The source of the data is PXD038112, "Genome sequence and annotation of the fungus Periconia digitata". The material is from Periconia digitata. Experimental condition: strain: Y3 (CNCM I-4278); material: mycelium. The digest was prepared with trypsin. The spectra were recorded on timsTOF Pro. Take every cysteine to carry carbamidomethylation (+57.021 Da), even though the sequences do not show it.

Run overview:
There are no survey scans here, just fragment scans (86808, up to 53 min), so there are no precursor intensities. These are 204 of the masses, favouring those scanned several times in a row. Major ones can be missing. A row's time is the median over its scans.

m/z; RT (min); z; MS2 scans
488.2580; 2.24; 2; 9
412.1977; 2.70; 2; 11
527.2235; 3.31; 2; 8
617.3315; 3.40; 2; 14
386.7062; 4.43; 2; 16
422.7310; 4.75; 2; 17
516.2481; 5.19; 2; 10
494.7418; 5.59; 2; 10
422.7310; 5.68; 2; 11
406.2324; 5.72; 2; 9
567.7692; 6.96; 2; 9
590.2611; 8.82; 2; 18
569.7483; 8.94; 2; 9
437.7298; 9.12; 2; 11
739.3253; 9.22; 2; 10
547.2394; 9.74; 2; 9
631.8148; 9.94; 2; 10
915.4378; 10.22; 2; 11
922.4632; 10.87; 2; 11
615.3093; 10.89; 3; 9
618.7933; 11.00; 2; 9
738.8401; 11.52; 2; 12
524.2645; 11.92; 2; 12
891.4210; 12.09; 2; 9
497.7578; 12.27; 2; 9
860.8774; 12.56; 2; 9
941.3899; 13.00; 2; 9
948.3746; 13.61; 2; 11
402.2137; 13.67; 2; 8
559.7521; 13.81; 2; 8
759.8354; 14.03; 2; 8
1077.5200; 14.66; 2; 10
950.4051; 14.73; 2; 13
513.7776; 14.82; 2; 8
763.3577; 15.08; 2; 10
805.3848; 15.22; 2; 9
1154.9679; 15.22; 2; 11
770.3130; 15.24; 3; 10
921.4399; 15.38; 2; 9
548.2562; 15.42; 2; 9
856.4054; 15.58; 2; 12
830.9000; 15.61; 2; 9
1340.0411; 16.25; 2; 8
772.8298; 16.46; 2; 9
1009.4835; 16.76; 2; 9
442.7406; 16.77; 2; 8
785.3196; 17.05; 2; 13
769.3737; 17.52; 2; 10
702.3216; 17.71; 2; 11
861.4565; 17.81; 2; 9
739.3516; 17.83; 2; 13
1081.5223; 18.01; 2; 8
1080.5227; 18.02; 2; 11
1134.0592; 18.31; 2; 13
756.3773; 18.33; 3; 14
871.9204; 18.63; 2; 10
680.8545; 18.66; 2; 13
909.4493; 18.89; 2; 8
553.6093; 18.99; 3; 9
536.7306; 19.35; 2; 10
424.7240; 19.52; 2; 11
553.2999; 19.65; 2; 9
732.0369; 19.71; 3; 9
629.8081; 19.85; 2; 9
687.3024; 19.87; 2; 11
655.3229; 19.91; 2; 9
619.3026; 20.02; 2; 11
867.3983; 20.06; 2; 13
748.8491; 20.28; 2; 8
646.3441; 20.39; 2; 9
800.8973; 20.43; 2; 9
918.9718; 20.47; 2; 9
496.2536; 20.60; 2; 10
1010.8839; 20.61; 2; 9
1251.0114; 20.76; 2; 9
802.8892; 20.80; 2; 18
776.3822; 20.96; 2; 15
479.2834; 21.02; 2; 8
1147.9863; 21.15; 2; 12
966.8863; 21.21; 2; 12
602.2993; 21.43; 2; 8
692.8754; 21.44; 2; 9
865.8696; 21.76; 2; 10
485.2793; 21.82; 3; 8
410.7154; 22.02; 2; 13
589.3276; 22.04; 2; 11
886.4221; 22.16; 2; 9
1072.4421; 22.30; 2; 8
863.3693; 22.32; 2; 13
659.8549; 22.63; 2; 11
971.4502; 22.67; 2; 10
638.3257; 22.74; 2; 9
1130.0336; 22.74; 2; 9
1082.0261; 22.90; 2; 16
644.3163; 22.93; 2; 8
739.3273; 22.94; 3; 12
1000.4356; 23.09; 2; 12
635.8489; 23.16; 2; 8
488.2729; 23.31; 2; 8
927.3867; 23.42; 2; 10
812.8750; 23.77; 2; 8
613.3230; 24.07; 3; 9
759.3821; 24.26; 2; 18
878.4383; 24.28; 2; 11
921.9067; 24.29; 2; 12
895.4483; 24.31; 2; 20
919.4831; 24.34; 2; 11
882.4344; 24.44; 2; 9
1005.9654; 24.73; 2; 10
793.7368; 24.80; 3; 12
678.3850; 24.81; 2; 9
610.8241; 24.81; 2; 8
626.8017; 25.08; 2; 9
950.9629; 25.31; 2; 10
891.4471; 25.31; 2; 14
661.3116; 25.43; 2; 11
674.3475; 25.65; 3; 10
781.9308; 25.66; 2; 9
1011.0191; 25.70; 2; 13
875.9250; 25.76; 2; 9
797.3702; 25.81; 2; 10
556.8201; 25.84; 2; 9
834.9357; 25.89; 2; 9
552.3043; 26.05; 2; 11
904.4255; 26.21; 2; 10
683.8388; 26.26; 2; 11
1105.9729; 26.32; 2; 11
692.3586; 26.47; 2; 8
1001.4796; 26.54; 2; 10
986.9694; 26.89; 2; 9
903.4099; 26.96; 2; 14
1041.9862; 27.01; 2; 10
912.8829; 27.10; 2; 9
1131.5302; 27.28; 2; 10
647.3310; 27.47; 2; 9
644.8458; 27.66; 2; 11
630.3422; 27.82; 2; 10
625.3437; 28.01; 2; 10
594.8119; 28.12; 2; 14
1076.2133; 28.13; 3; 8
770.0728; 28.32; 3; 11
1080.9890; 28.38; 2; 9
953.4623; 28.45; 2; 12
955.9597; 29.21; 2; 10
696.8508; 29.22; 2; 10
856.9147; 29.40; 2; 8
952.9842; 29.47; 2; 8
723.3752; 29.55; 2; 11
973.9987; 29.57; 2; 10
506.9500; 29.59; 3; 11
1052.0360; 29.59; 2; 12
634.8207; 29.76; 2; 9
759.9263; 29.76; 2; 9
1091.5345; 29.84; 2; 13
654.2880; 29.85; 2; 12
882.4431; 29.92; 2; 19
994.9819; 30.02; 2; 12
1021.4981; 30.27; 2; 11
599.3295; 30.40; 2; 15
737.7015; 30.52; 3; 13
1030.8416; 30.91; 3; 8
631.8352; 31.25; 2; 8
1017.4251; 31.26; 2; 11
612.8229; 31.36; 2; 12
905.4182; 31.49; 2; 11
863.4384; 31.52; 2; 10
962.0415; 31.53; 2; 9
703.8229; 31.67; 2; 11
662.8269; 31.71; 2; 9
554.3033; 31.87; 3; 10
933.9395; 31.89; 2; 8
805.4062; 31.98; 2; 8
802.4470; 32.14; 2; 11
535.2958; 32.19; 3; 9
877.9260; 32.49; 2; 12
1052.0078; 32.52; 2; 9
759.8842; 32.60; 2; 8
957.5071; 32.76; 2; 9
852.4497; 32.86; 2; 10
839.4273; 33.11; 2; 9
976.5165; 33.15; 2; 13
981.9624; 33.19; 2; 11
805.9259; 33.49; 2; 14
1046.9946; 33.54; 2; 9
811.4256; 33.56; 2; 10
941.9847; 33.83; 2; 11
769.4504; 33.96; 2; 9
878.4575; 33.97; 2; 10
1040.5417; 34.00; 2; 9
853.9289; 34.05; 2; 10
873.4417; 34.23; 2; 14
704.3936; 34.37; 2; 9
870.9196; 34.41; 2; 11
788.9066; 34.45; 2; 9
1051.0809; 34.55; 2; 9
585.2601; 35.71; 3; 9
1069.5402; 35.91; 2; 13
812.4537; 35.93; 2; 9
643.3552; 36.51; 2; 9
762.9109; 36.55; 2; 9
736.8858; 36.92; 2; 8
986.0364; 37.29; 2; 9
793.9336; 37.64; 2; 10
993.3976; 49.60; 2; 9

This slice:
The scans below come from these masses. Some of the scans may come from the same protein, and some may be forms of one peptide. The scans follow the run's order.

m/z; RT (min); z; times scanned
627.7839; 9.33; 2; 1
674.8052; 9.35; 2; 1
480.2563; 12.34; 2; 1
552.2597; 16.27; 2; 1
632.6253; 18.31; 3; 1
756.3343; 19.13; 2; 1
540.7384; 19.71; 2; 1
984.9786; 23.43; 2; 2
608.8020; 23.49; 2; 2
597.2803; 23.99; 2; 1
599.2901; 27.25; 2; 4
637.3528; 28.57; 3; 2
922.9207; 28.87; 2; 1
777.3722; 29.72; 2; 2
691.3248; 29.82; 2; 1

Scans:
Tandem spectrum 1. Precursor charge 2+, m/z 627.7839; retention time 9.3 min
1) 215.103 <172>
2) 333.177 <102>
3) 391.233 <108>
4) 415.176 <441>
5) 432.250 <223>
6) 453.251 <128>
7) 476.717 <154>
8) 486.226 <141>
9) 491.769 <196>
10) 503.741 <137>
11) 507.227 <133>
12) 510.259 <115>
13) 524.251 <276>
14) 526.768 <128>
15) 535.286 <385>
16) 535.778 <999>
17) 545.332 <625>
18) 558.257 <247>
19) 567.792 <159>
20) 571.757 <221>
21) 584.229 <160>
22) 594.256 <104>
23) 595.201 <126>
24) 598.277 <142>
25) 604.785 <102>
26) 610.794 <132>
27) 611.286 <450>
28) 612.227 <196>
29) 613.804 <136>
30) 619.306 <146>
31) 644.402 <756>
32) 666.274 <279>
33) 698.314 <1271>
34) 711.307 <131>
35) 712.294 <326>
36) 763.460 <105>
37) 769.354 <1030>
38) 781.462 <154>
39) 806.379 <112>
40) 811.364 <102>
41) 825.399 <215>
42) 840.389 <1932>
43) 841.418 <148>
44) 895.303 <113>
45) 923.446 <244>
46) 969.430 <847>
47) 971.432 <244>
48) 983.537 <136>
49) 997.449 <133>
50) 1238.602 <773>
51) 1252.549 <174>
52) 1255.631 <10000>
Fragment annotation: 840.39 (y8), 698.31 (y6), 769.35 (y7), 969.43 (y9), 611.29 (y5), 415.18 (b4), 524.25 (y4), 215.10 (b2), 507.23 (y4-NH3), 594.26 (y5-NH3)
Best candidate: (ac)-ATAEAASSPHDR - 0.99
Looks chimeric with: ADSSNHVIVSAR [z=2] - 432.25 (y4), 545.33 (y5), 644.40 (y6), 781.46 (y7), 923.45 (b9)

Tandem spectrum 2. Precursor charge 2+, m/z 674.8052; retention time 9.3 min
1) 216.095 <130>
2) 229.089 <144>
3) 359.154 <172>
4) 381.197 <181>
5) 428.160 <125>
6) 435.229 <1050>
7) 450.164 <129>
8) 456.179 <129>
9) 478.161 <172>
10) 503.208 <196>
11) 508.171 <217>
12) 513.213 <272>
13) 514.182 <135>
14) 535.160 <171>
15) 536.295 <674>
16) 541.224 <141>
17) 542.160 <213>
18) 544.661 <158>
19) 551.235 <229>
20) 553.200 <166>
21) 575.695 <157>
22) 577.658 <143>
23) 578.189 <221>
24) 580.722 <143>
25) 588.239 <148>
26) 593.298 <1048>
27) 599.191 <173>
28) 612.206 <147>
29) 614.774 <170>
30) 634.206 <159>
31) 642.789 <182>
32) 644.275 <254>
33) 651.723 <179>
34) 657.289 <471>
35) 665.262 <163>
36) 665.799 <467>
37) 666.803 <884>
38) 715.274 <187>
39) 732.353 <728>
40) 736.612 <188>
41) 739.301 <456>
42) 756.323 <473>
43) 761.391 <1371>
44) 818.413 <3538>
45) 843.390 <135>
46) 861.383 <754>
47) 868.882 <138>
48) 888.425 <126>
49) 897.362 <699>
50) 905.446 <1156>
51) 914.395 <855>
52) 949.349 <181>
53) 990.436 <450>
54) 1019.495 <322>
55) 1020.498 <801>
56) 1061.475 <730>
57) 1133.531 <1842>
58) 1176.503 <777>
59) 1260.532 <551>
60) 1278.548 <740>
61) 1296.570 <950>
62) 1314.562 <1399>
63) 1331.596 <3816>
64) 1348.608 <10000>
Fragment annotation: 818.41 (y8), 1133.53 (y11), 761.39 (y7), 905.45 (y9), 435.23 (y3), 593.30 (y5), 914.40 (b10), 897.36 (b10-NH3), 756.32 (b8), 665.80 (p-H2O++), 739.30 (b8-NH3), 1019.50 (y10), 513.21 (b5-H2O), 381.20 (y7++), 588.24 (b6), 514.18 (b5-NH3), 216.10 (b2), 888.43 (y9-NH3)
Best candidate: SQNNSGPAGTPYR - 0.99

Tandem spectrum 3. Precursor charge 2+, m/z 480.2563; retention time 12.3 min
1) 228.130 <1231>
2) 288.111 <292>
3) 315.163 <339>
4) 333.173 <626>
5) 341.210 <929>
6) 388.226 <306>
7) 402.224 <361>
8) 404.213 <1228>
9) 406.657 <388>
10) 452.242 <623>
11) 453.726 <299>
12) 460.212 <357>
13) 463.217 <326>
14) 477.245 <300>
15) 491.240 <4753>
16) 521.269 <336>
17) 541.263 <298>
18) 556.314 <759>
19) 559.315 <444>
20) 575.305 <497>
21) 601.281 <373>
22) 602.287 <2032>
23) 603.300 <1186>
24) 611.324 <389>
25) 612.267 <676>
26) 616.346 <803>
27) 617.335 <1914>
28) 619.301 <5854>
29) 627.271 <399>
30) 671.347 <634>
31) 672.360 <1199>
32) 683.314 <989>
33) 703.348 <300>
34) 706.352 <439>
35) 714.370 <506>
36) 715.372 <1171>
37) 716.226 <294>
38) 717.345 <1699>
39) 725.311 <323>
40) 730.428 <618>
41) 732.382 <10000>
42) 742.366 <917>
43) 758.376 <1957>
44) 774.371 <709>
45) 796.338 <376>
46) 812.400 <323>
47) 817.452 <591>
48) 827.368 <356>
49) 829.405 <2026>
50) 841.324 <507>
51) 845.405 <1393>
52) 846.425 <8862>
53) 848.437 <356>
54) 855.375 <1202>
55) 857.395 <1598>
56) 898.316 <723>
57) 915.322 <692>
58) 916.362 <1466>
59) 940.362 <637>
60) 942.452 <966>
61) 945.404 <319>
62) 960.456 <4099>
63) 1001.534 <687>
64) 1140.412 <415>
Fragment annotation: 732.38 (y7), 846.43 (y8), 619.30 (y6), 491.24 (y5), 602.29 (y6-NH3), 829.41 (y8-NH3), 228.13 (b2), 404.21 (y4), 715.37 (y7-NH3), 341.21 (b3), 556.31 (b5), 333.17 (y3), 452.24 (b4-NH3), 714.37 (y7-H2O), 601.28 (y6-H2O), 315.16 (y3-H2O)
Best candidate: LNLQSAEGK - 0.99

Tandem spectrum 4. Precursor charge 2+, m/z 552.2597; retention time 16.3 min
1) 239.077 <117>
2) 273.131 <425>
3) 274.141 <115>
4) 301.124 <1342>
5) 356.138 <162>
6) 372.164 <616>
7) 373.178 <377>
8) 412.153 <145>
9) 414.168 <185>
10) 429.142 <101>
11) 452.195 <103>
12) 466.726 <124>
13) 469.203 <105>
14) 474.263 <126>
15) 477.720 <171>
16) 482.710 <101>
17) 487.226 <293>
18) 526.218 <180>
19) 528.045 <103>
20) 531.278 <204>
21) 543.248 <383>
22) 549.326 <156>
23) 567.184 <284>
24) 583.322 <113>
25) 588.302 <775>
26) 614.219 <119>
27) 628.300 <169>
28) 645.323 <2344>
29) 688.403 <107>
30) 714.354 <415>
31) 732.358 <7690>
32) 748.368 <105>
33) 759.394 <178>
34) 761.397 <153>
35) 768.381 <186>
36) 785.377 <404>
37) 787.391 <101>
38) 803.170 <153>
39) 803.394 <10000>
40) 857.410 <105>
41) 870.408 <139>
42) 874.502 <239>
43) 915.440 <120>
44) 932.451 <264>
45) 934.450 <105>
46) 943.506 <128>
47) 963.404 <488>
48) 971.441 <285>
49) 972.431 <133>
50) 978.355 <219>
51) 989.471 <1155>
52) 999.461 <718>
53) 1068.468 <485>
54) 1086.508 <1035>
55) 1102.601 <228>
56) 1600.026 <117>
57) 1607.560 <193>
Fragment annotation: 803.39 (y9), 732.36 (y8), 645.32 (y7), 301.12 (b2), 989.47 (y10), 588.30 (y6), 372.16 (b3), 273.13 (a2), 714.35 (y8-H2O), 785.38 (y9-H2O), 543.25 (p-H2O++), 531.28 (y5), 628.30 (y7-NH3), 474.26 (y4)
Best candidate: NWASGGGLADR - 0.99

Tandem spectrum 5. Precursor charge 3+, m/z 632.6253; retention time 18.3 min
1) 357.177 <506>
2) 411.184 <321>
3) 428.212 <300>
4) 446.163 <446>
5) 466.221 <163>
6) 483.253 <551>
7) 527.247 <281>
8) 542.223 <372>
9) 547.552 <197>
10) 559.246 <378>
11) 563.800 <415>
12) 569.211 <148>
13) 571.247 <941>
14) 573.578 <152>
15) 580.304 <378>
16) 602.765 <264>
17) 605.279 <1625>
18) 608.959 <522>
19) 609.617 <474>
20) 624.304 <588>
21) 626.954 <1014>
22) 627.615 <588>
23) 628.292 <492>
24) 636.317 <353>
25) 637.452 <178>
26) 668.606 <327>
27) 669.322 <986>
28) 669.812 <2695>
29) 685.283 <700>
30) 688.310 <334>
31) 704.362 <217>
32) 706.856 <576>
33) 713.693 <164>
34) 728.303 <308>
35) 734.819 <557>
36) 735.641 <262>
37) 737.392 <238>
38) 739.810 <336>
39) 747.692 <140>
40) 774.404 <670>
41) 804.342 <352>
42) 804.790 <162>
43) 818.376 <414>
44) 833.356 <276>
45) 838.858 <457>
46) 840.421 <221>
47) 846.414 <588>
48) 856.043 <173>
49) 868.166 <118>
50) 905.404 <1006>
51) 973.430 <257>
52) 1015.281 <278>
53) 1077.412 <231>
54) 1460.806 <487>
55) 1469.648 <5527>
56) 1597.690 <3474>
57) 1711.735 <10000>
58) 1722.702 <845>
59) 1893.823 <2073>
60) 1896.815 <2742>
Fragment annotation: 1711.74 (y14), 1597.69 (y13), 605.28 (y10++), 626.95 (p-NH3+++), 571.25 (y14+++), 734.82 (y12++), 357.18 (y6-NH3++), 559.25 (b5), 542.22 (b5-NH3), 411.18 (b4-NH3), 428.21 (b4)
Best candidate: ALNEMQGVYCGNRPMR - 0.75

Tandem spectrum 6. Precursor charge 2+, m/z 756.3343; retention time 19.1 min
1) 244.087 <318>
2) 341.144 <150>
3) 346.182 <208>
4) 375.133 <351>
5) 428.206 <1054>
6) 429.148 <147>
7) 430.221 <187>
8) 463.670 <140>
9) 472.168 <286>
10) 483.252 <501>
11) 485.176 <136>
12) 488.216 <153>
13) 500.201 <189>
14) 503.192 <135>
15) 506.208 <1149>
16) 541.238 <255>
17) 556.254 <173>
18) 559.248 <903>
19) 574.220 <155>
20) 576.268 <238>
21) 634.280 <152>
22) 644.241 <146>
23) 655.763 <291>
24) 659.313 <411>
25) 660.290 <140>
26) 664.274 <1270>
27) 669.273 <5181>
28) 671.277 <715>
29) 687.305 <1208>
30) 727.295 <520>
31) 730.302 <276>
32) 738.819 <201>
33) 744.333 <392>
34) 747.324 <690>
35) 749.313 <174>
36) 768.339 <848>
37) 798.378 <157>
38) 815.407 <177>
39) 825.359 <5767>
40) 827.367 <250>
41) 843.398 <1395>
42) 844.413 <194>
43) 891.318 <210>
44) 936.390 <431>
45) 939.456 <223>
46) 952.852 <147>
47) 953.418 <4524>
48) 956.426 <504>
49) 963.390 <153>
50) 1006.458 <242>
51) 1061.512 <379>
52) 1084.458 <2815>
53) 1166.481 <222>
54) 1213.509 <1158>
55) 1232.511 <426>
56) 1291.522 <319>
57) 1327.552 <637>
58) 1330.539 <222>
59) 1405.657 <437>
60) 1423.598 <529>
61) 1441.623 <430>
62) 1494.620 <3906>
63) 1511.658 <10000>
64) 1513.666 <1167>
Fragment annotation: 1511.66 (p), 825.36 (y7), 669.27 (y5), 953.42 (y8), 1084.46 (y9), 843.40 (b8), 664.27 (y11++), 687.31 (b6), 1213.51 (y10), 506.21 (y4), 428.21 (b4), 559.25 (b5), 768.34 (y6), 747.32 (p-H2O++), 1327.55 (y11), 1423.60 (y12-NH3), 727.30 (b7-NH3), 936.39 (y8-NH3), 659.31 (a6), 744.33 (b7), 375.13 (int. NEM), 655.76 (y11-NH3++), 541.24 (b5-H2O), 1006.46 (b9), 1166.48 (b10), 346.18 (y3), 815.41 (a8), 488.22 (int. LNEM)
Best candidate: ALNEMQGVYCGNR - 0.99

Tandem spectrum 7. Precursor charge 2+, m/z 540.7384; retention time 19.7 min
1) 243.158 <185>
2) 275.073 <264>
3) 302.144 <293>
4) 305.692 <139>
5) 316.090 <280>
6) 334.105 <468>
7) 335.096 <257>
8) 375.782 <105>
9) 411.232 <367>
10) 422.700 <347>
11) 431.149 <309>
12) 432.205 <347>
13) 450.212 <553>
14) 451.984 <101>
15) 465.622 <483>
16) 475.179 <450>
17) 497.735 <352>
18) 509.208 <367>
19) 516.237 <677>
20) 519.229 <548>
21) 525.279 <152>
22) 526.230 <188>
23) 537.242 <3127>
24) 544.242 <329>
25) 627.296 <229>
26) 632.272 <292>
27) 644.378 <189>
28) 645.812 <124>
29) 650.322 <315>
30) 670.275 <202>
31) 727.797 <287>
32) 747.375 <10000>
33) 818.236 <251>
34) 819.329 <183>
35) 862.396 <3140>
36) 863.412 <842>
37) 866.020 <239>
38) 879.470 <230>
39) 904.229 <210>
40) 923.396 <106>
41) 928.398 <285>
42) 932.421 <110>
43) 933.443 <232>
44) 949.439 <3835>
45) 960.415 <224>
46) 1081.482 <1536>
Fragment annotation: 747.38 (y7), 949.44 (y9), 862.40 (y8), 537.24 (y5), 450.21 (y4), 519.23 (y5-H2O), 334.11 (b3), 422.70 (y8-H2O++), 432.21 (y4-H2O), 544.24 (b5), 650.32 (y6), 431.15 (b4), 316.09 (b3-H2O), 670.28 (b7-H2O), 526.23 (b5-H2O), 819.33 (b8), 932.42 (y9-NH3)
Best candidate: MSDPISGMSR - 0.99

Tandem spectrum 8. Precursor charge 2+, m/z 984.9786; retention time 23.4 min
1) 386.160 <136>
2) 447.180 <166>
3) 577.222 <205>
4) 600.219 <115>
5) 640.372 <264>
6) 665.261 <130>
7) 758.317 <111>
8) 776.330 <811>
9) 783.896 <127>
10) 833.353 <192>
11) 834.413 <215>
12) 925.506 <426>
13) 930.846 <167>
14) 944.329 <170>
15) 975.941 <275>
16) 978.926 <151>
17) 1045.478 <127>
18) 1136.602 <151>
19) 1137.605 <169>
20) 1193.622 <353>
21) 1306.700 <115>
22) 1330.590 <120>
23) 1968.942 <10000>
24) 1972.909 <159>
Fragment annotation: 1968.94 (p), 776.33 (b8), 925.51 (y9), 1193.62 (y12), 640.37 (y6), 833.35 (b9), 1137.61 (y11 13C), 1136.60 (y11), 1306.70 (y13), 758.32 (b8-H2O)
Best candidate: TDSTNGSIGPNPTSPLASPR - 0.90

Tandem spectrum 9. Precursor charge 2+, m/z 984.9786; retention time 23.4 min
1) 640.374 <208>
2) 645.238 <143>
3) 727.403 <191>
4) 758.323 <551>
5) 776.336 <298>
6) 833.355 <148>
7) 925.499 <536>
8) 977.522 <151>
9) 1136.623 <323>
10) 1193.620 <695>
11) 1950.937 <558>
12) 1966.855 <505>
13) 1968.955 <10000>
The same precursor as scan 8 and at about the same time. The peaks in common include that scan's b8, b9, y6, y9 and y12.
Fragment annotation: 1968.96 (p), 1193.62 (y12), 758.32 (b8-H2O), 925.50 (y9), 776.34 (b8), 640.37 (y6), 727.40 (y7), 833.36 (b9), 645.24 (b7-H2O)
Best candidate: TDSTNGSIGPNPTSPLASPR - 0.90

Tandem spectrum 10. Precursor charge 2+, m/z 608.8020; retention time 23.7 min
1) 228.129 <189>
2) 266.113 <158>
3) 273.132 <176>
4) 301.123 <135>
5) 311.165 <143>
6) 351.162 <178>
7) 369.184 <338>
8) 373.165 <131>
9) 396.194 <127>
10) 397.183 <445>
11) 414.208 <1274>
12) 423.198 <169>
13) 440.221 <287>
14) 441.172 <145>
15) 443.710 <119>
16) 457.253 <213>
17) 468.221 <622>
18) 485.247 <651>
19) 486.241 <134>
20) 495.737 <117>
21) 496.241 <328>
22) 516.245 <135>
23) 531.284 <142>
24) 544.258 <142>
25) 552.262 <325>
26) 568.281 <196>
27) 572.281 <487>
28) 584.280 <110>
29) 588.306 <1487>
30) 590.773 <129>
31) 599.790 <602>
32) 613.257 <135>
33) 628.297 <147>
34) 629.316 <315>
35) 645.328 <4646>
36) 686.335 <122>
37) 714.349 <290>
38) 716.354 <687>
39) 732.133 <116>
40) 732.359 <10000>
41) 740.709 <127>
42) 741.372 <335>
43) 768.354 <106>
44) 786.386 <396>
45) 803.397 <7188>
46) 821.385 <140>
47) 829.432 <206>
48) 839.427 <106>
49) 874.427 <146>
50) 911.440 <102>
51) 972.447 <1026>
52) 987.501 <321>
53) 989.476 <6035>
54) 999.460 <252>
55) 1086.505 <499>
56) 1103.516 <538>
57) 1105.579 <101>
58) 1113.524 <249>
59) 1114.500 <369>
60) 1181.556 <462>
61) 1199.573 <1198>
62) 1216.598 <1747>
Against scan 4, this peptide measures about 113.08 Da heavier. Recurring here: scan 4's y5, y6, y7, y8, y9 and y10. Shifted by that mass: that scan's b2 to 414.21 (b3 here), b3 to 485.25 (b4 here).
Fragment annotation: 732.36 (y8), 803.40 (y9), 989.48 (y10), 645.33 (y7), 1216.60 (p), 588.31 (y6), 414.21 (b3), 972.45 (y10-NH3), 485.25 (b4), 468.22 (b4-NH3), 1103.52 (y11), 572.28 (b5), 397.18 (b3-NH3), 552.26 (y11++), 714.35 (y8-H2O), 457.25 (a4), 628.30 (y7-NH3), 531.28 (y5), 486.24 (y10-H2O++)
Best candidate: LNWASGGGLADR - 0.99

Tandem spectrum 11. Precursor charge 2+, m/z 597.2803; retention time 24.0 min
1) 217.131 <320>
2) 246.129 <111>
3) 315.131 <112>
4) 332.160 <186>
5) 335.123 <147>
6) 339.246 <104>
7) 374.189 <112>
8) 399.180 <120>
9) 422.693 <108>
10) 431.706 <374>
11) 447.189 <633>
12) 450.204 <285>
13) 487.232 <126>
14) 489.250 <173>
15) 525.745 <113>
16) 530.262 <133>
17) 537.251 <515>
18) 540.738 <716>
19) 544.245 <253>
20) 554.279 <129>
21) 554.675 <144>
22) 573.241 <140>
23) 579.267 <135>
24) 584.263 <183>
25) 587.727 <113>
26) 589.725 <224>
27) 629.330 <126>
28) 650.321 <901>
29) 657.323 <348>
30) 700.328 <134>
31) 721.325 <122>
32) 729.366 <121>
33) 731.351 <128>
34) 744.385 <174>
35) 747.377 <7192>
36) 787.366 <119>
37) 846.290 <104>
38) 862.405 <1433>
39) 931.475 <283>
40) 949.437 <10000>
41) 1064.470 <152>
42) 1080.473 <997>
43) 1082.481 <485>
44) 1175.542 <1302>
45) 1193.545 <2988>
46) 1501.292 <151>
Compared with scan 7, the neutral mass is about 113.08 Da heavier. Recurring here: scan 7's y4, y5, y6, y7, y8 and y9. Moved by the same mass: scan 7's b3 to 447.19 (b4 here), b4 to 544.25 (b5 here), b5 to 657.32 (b6 here).
Fragment annotation: 949.44 (y9), 747.38 (y7), 862.41 (y8), 1080.47 (y10), 650.32 (y6), 540.74 (y10++), 447.19 (b4), 537.25 (y5), 431.71 (y8++), 657.32 (b6), 450.20 (y4), 544.25 (b5), 332.16 (b3), 629.33 (a6), 729.37 (y7-H2O), 374.19 (y7++), 422.69 (y8-H2O++)
Best candidate: IMSDPISGMSR - 0.99

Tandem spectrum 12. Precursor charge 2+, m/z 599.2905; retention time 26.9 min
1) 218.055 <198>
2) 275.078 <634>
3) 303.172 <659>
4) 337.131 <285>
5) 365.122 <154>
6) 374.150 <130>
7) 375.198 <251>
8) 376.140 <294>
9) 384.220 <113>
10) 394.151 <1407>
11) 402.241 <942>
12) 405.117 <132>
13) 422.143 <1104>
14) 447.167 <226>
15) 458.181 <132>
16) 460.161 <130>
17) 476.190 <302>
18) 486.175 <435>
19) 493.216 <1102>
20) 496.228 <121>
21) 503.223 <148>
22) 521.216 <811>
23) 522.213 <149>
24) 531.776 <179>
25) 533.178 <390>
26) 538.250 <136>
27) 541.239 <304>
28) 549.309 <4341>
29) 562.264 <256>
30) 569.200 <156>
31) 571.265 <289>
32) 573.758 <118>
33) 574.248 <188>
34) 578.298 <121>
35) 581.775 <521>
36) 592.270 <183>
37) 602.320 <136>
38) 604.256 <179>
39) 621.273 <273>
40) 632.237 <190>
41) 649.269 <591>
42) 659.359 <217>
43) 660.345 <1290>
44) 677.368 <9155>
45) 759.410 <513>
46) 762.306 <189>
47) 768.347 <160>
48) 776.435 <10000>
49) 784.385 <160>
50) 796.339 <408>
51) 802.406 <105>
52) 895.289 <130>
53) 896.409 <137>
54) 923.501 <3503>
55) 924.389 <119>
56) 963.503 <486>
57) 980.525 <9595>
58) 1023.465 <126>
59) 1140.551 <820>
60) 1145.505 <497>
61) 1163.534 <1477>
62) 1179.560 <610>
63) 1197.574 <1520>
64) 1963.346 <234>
Fragment annotation: 776.44 (y6), 980.53 (y8), 677.37 (y5), 549.31 (y4), 923.50 (y7), 1197.57 (p), 394.15 (a4), 660.35 (y5-NH3), 422.14 (b4), 493.22 (a5), 402.24 (y3), 1140.55 (y9), 521.22 (b5), 303.17 (y2), 275.08 (b3), 649.27 (b6), 759.41 (y6-NH3), 963.50 (y8-NH3), 796.34 (b7), 621.27 (a6), 562.26 (y9-NH3++), 375.20 (int. FVQ), 218.06 (b2), 632.24 (b6-NH3), 768.35 (a7), 365.12 (int. CGF), 1023.47 (b9)
Best candidate: GCGFVQFVQR - 0.99

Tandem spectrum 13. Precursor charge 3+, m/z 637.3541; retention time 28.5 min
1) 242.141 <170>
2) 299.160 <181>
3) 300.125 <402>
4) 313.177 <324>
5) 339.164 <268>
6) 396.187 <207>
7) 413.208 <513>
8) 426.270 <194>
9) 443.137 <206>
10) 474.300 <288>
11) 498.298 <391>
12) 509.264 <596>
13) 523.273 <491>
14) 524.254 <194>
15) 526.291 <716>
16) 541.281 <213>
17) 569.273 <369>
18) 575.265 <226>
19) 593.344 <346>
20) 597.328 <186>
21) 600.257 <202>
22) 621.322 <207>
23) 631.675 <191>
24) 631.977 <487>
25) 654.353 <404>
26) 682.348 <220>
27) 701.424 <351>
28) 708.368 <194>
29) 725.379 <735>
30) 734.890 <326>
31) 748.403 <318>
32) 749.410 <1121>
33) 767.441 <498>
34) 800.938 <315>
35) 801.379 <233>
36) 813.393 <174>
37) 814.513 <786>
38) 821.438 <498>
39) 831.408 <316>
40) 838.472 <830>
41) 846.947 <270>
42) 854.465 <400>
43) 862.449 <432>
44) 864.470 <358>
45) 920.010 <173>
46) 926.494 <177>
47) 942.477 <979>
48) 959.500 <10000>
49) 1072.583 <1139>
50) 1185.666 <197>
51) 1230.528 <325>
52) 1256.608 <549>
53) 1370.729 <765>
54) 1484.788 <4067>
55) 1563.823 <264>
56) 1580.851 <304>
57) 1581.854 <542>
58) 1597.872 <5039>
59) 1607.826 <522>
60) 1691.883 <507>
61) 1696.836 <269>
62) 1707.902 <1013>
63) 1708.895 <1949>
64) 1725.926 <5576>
Fragment annotation: 959.50 (y8), 1725.93 (y15), 1597.87 (y14), 1484.79 (y13), 1708.90 (y15-NH3), 1072.58 (y9), 942.48 (y8-NH3), 838.47 (b8), 1581.85 (y14-NH3 13C), 862.45 (y7), 854.47 (y15-H2O++), 569.27 (int. PNSNR), 748.40 (y6), 1580.85 (y14-NH3), 1185.67 (y10), 708.37 (b7-NH3), 426.27 (b4), 631.68 (p-NH3+++), 597.33 (b6), 920.01 (y16++)
Best candidate: ALQLNGQLIPNSNRPFK - 0.99

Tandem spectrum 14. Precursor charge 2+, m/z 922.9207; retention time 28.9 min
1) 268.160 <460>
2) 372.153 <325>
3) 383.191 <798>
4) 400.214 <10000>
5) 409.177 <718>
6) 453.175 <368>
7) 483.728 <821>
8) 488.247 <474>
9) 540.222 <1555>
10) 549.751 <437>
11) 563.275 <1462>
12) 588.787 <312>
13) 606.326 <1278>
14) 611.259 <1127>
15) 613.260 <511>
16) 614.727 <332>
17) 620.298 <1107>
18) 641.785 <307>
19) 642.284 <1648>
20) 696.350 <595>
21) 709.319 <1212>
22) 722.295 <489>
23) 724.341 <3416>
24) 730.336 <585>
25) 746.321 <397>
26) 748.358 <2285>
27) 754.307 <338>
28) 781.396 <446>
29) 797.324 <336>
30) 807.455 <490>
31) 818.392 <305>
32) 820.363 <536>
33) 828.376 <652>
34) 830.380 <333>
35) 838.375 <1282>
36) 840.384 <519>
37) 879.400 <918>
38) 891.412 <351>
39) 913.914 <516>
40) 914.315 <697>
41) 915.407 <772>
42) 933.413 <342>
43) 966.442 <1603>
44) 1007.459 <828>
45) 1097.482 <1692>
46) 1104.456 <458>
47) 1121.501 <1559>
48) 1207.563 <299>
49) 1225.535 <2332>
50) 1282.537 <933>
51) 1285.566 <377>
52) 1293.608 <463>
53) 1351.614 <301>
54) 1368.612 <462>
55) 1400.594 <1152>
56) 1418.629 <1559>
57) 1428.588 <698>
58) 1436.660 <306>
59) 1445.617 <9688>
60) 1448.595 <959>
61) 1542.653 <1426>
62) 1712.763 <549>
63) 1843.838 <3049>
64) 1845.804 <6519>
Fragment annotation: 400.21 (y4), 1445.62 (b13), 724.34 (b7), 1225.54 (b11), 748.36 (y7), 1097.48 (b10), 966.44 (b9), 1121.50 (y10), 540.22 (b5), 563.28 (y5), 1542.65 (b14), 838.38 (b8), 611.26 (b6), 620.30 (y6), 1282.54 (b12), 879.40 (y8), 1007.46 (y9), 483.73 (b9++), 383.19 (y4-NH3), 409.18 (b4), 1428.59 (b13-NH3), 828.38 (b15++), 696.35 (a7), 1712.76 (b16), 820.36 (b8-H2O), 913.91 (p-H2O++), 1104.46 (y10-NH3), 641.79 (b12++), 1436.66 (y13)
Best candidate: HAAEMAINQMQGYPIGN - 0.99

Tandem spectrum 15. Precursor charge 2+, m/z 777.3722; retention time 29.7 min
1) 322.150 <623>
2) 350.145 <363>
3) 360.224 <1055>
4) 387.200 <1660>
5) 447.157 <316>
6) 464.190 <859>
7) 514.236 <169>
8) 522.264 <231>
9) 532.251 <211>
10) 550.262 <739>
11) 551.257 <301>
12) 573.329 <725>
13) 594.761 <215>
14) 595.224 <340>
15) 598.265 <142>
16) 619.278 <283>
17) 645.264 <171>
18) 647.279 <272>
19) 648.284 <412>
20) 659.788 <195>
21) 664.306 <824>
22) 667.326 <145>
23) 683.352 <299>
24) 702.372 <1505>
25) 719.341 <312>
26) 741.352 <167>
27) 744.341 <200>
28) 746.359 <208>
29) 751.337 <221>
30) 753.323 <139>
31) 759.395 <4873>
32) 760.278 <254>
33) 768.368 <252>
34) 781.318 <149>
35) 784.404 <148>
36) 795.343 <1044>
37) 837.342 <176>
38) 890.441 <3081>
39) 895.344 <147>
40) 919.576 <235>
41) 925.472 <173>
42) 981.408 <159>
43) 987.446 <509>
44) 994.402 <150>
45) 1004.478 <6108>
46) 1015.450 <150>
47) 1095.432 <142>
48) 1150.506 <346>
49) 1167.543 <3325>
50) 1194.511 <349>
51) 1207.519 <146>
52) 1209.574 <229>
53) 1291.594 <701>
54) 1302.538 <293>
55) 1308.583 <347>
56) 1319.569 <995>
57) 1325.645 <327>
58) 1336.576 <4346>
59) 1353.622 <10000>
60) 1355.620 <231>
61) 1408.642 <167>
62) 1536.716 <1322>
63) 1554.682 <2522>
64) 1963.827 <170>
Fragment annotation: 1353.62 (y11), 1004.48 (y9), 759.40 (y7), 1336.58 (y11-NH3), 1167.54 (y10), 890.44 (y8), 387.20 (b3), 702.37 (y6), 360.22 (y3), 795.34 (b6), 464.19 (int. WYN), 664.31 (b5), 550.26 (b4), 573.33 (y5), 987.45 (y9-NH3), 350.15 (int. WY), 1194.51 (b10), 1308.58 (b11), 1150.51 (y10-NH3), 647.28 (b5-NH3), 768.37 (p-H2O++), 532.25 (b4-H2O), 981.41 (b8), 1095.43 (b9)
Best candidate: SIWYNMGENVNVK - 0.99

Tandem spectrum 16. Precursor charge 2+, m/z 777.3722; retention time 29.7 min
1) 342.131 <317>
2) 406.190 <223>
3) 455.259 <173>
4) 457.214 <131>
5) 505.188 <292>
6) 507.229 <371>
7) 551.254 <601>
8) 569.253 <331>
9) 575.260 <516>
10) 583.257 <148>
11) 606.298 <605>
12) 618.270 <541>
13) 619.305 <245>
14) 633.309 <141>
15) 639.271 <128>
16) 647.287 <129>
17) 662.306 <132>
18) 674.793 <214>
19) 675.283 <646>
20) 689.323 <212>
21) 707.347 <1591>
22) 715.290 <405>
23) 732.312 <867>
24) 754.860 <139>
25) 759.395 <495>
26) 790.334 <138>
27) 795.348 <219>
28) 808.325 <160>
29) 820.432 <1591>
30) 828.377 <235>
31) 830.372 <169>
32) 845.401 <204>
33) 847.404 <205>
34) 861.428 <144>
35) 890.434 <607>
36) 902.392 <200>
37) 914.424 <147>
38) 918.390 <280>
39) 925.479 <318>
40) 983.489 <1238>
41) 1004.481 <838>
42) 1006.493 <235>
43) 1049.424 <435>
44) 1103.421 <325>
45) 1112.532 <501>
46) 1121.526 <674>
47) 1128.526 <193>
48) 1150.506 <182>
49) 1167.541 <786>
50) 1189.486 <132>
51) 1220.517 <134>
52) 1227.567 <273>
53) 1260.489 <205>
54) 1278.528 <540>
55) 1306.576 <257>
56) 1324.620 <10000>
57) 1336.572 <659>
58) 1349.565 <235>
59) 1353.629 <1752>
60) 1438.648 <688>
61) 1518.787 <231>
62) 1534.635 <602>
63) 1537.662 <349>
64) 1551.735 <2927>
Same precursor as scan 15 and at about the same time. Recurring here: that scan's b6, y7, y8, y9, y10 and y11.
Fragment annotation: 1353.63 (y11), 1004.48 (y9), 1167.54 (y10), 890.43 (y8), 759.40 (y7), 795.35 (b6), 1150.51 (y10-NH3), 647.29 (b5-NH3)
Best candidate: SIWYNMGENVNVK - 0.90

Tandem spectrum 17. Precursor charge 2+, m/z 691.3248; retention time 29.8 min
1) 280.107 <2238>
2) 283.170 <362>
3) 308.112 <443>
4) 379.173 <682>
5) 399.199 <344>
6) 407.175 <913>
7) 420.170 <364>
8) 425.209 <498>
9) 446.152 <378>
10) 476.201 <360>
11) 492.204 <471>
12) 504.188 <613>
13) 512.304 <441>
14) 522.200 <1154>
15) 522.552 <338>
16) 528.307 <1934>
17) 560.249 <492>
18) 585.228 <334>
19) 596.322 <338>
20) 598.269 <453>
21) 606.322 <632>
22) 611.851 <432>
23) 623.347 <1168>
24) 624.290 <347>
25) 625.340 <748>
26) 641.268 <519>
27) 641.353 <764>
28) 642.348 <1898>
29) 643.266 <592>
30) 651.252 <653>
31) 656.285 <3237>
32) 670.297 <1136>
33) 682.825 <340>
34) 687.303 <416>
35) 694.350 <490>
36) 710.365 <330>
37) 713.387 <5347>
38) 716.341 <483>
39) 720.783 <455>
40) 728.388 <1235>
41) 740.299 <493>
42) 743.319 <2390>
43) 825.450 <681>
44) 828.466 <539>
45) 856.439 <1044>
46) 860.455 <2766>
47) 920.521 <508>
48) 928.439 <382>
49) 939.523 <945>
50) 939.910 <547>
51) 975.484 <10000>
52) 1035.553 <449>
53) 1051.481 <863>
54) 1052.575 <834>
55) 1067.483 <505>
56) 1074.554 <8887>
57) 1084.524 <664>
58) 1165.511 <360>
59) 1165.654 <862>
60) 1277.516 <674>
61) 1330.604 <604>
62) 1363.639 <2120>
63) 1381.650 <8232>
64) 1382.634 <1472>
Fragment annotation: 975.48 (y10), 1074.55 (y11), 1381.65 (p), 713.39 (y8), 860.46 (y9), 280.11 (a2), 528.31 (y6), 642.35 (y7), 522.20 (b4), 407.18 (b3), 625.34 (y7-NH3), 379.17 (a3), 651.25 (b5-H2O), 504.19 (b4-H2O), 740.30 (b6), 308.11 (b2), 682.83 (p-NH3++)
Best candidate: CFVDFANPAAAAK - 0.99

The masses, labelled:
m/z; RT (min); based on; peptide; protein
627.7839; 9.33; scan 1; (ac)-ATAEAASSPHDR; Uncharacterized protein (A0A9W4UKG0)
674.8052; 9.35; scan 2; SQNNSGPAGTPYR; RRM domain-containing protein (A0A9W4XSQ4)
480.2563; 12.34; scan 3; LNLQSAEGK; Uncharacterized protein (A0A9W4UKG0)
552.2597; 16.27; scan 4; NWASGGGLADR; RRM domain-containing protein (A0A9W4XSQ4)
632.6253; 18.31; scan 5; ALNEMQGVYCGNRPMR (uncertain); RRM domain-containing protein (A0A9W4XSQ4), if the peptide is right
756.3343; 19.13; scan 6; ALNEMQGVYCGNR; RRM domain-containing protein (A0A9W4XSQ4)
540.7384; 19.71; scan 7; MSDPISGMSR; RRM domain-containing protein (A0A9W4XSQ4)
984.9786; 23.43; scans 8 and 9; TDSTNGSIGPNPTSPLASPR; Uncharacterized protein (A0A9W4UKG0)
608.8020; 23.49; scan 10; LNWASGGGLADR; RRM domain-containing protein (A0A9W4XSQ4)
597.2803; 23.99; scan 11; IMSDPISGMSR; RRM domain-containing protein (A0A9W4XSQ4)
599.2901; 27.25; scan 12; GCGFVQFVQR; RRM domain-containing protein (A0A9W4XSQ4)
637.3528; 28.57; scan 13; ALQLNGQLIPNSNRPFK; RRM domain-containing protein (A0A9W4XSQ4)
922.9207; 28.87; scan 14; HAAEMAINQMQGYPIGN; RRM domain-containing protein (A0A9W4XSQ4)
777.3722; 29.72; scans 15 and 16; SIWYNMGENVNVK; RRM domain-containing protein (A0A9W4XSQ4)
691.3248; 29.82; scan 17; CFVDFANPAAAAK; RRM domain-containing protein (A0A9W4XSQ4)

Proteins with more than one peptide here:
- Scans 1, 3, 8 and 9: 3 peptides of Uncharacterized protein (PDIGIT_LOCUS11416, A0A9W4UKG0). These scans cover residues 2-13, 343-362 and 370-378 of its 417 residues.
- Scans 2, 4, 6, 7, 10, 11, 12, 13, 14, 15, 16 and 17: 11 peptides of RRM domain-containing protein (PDIGIT_LOCUS12412, A0A9W4XSQ4). These scans cover residues 79-91, 104-145, 186-196, 212-224, 321-347 and 357-369 of its 434 residues. Scan 5 may belong here too.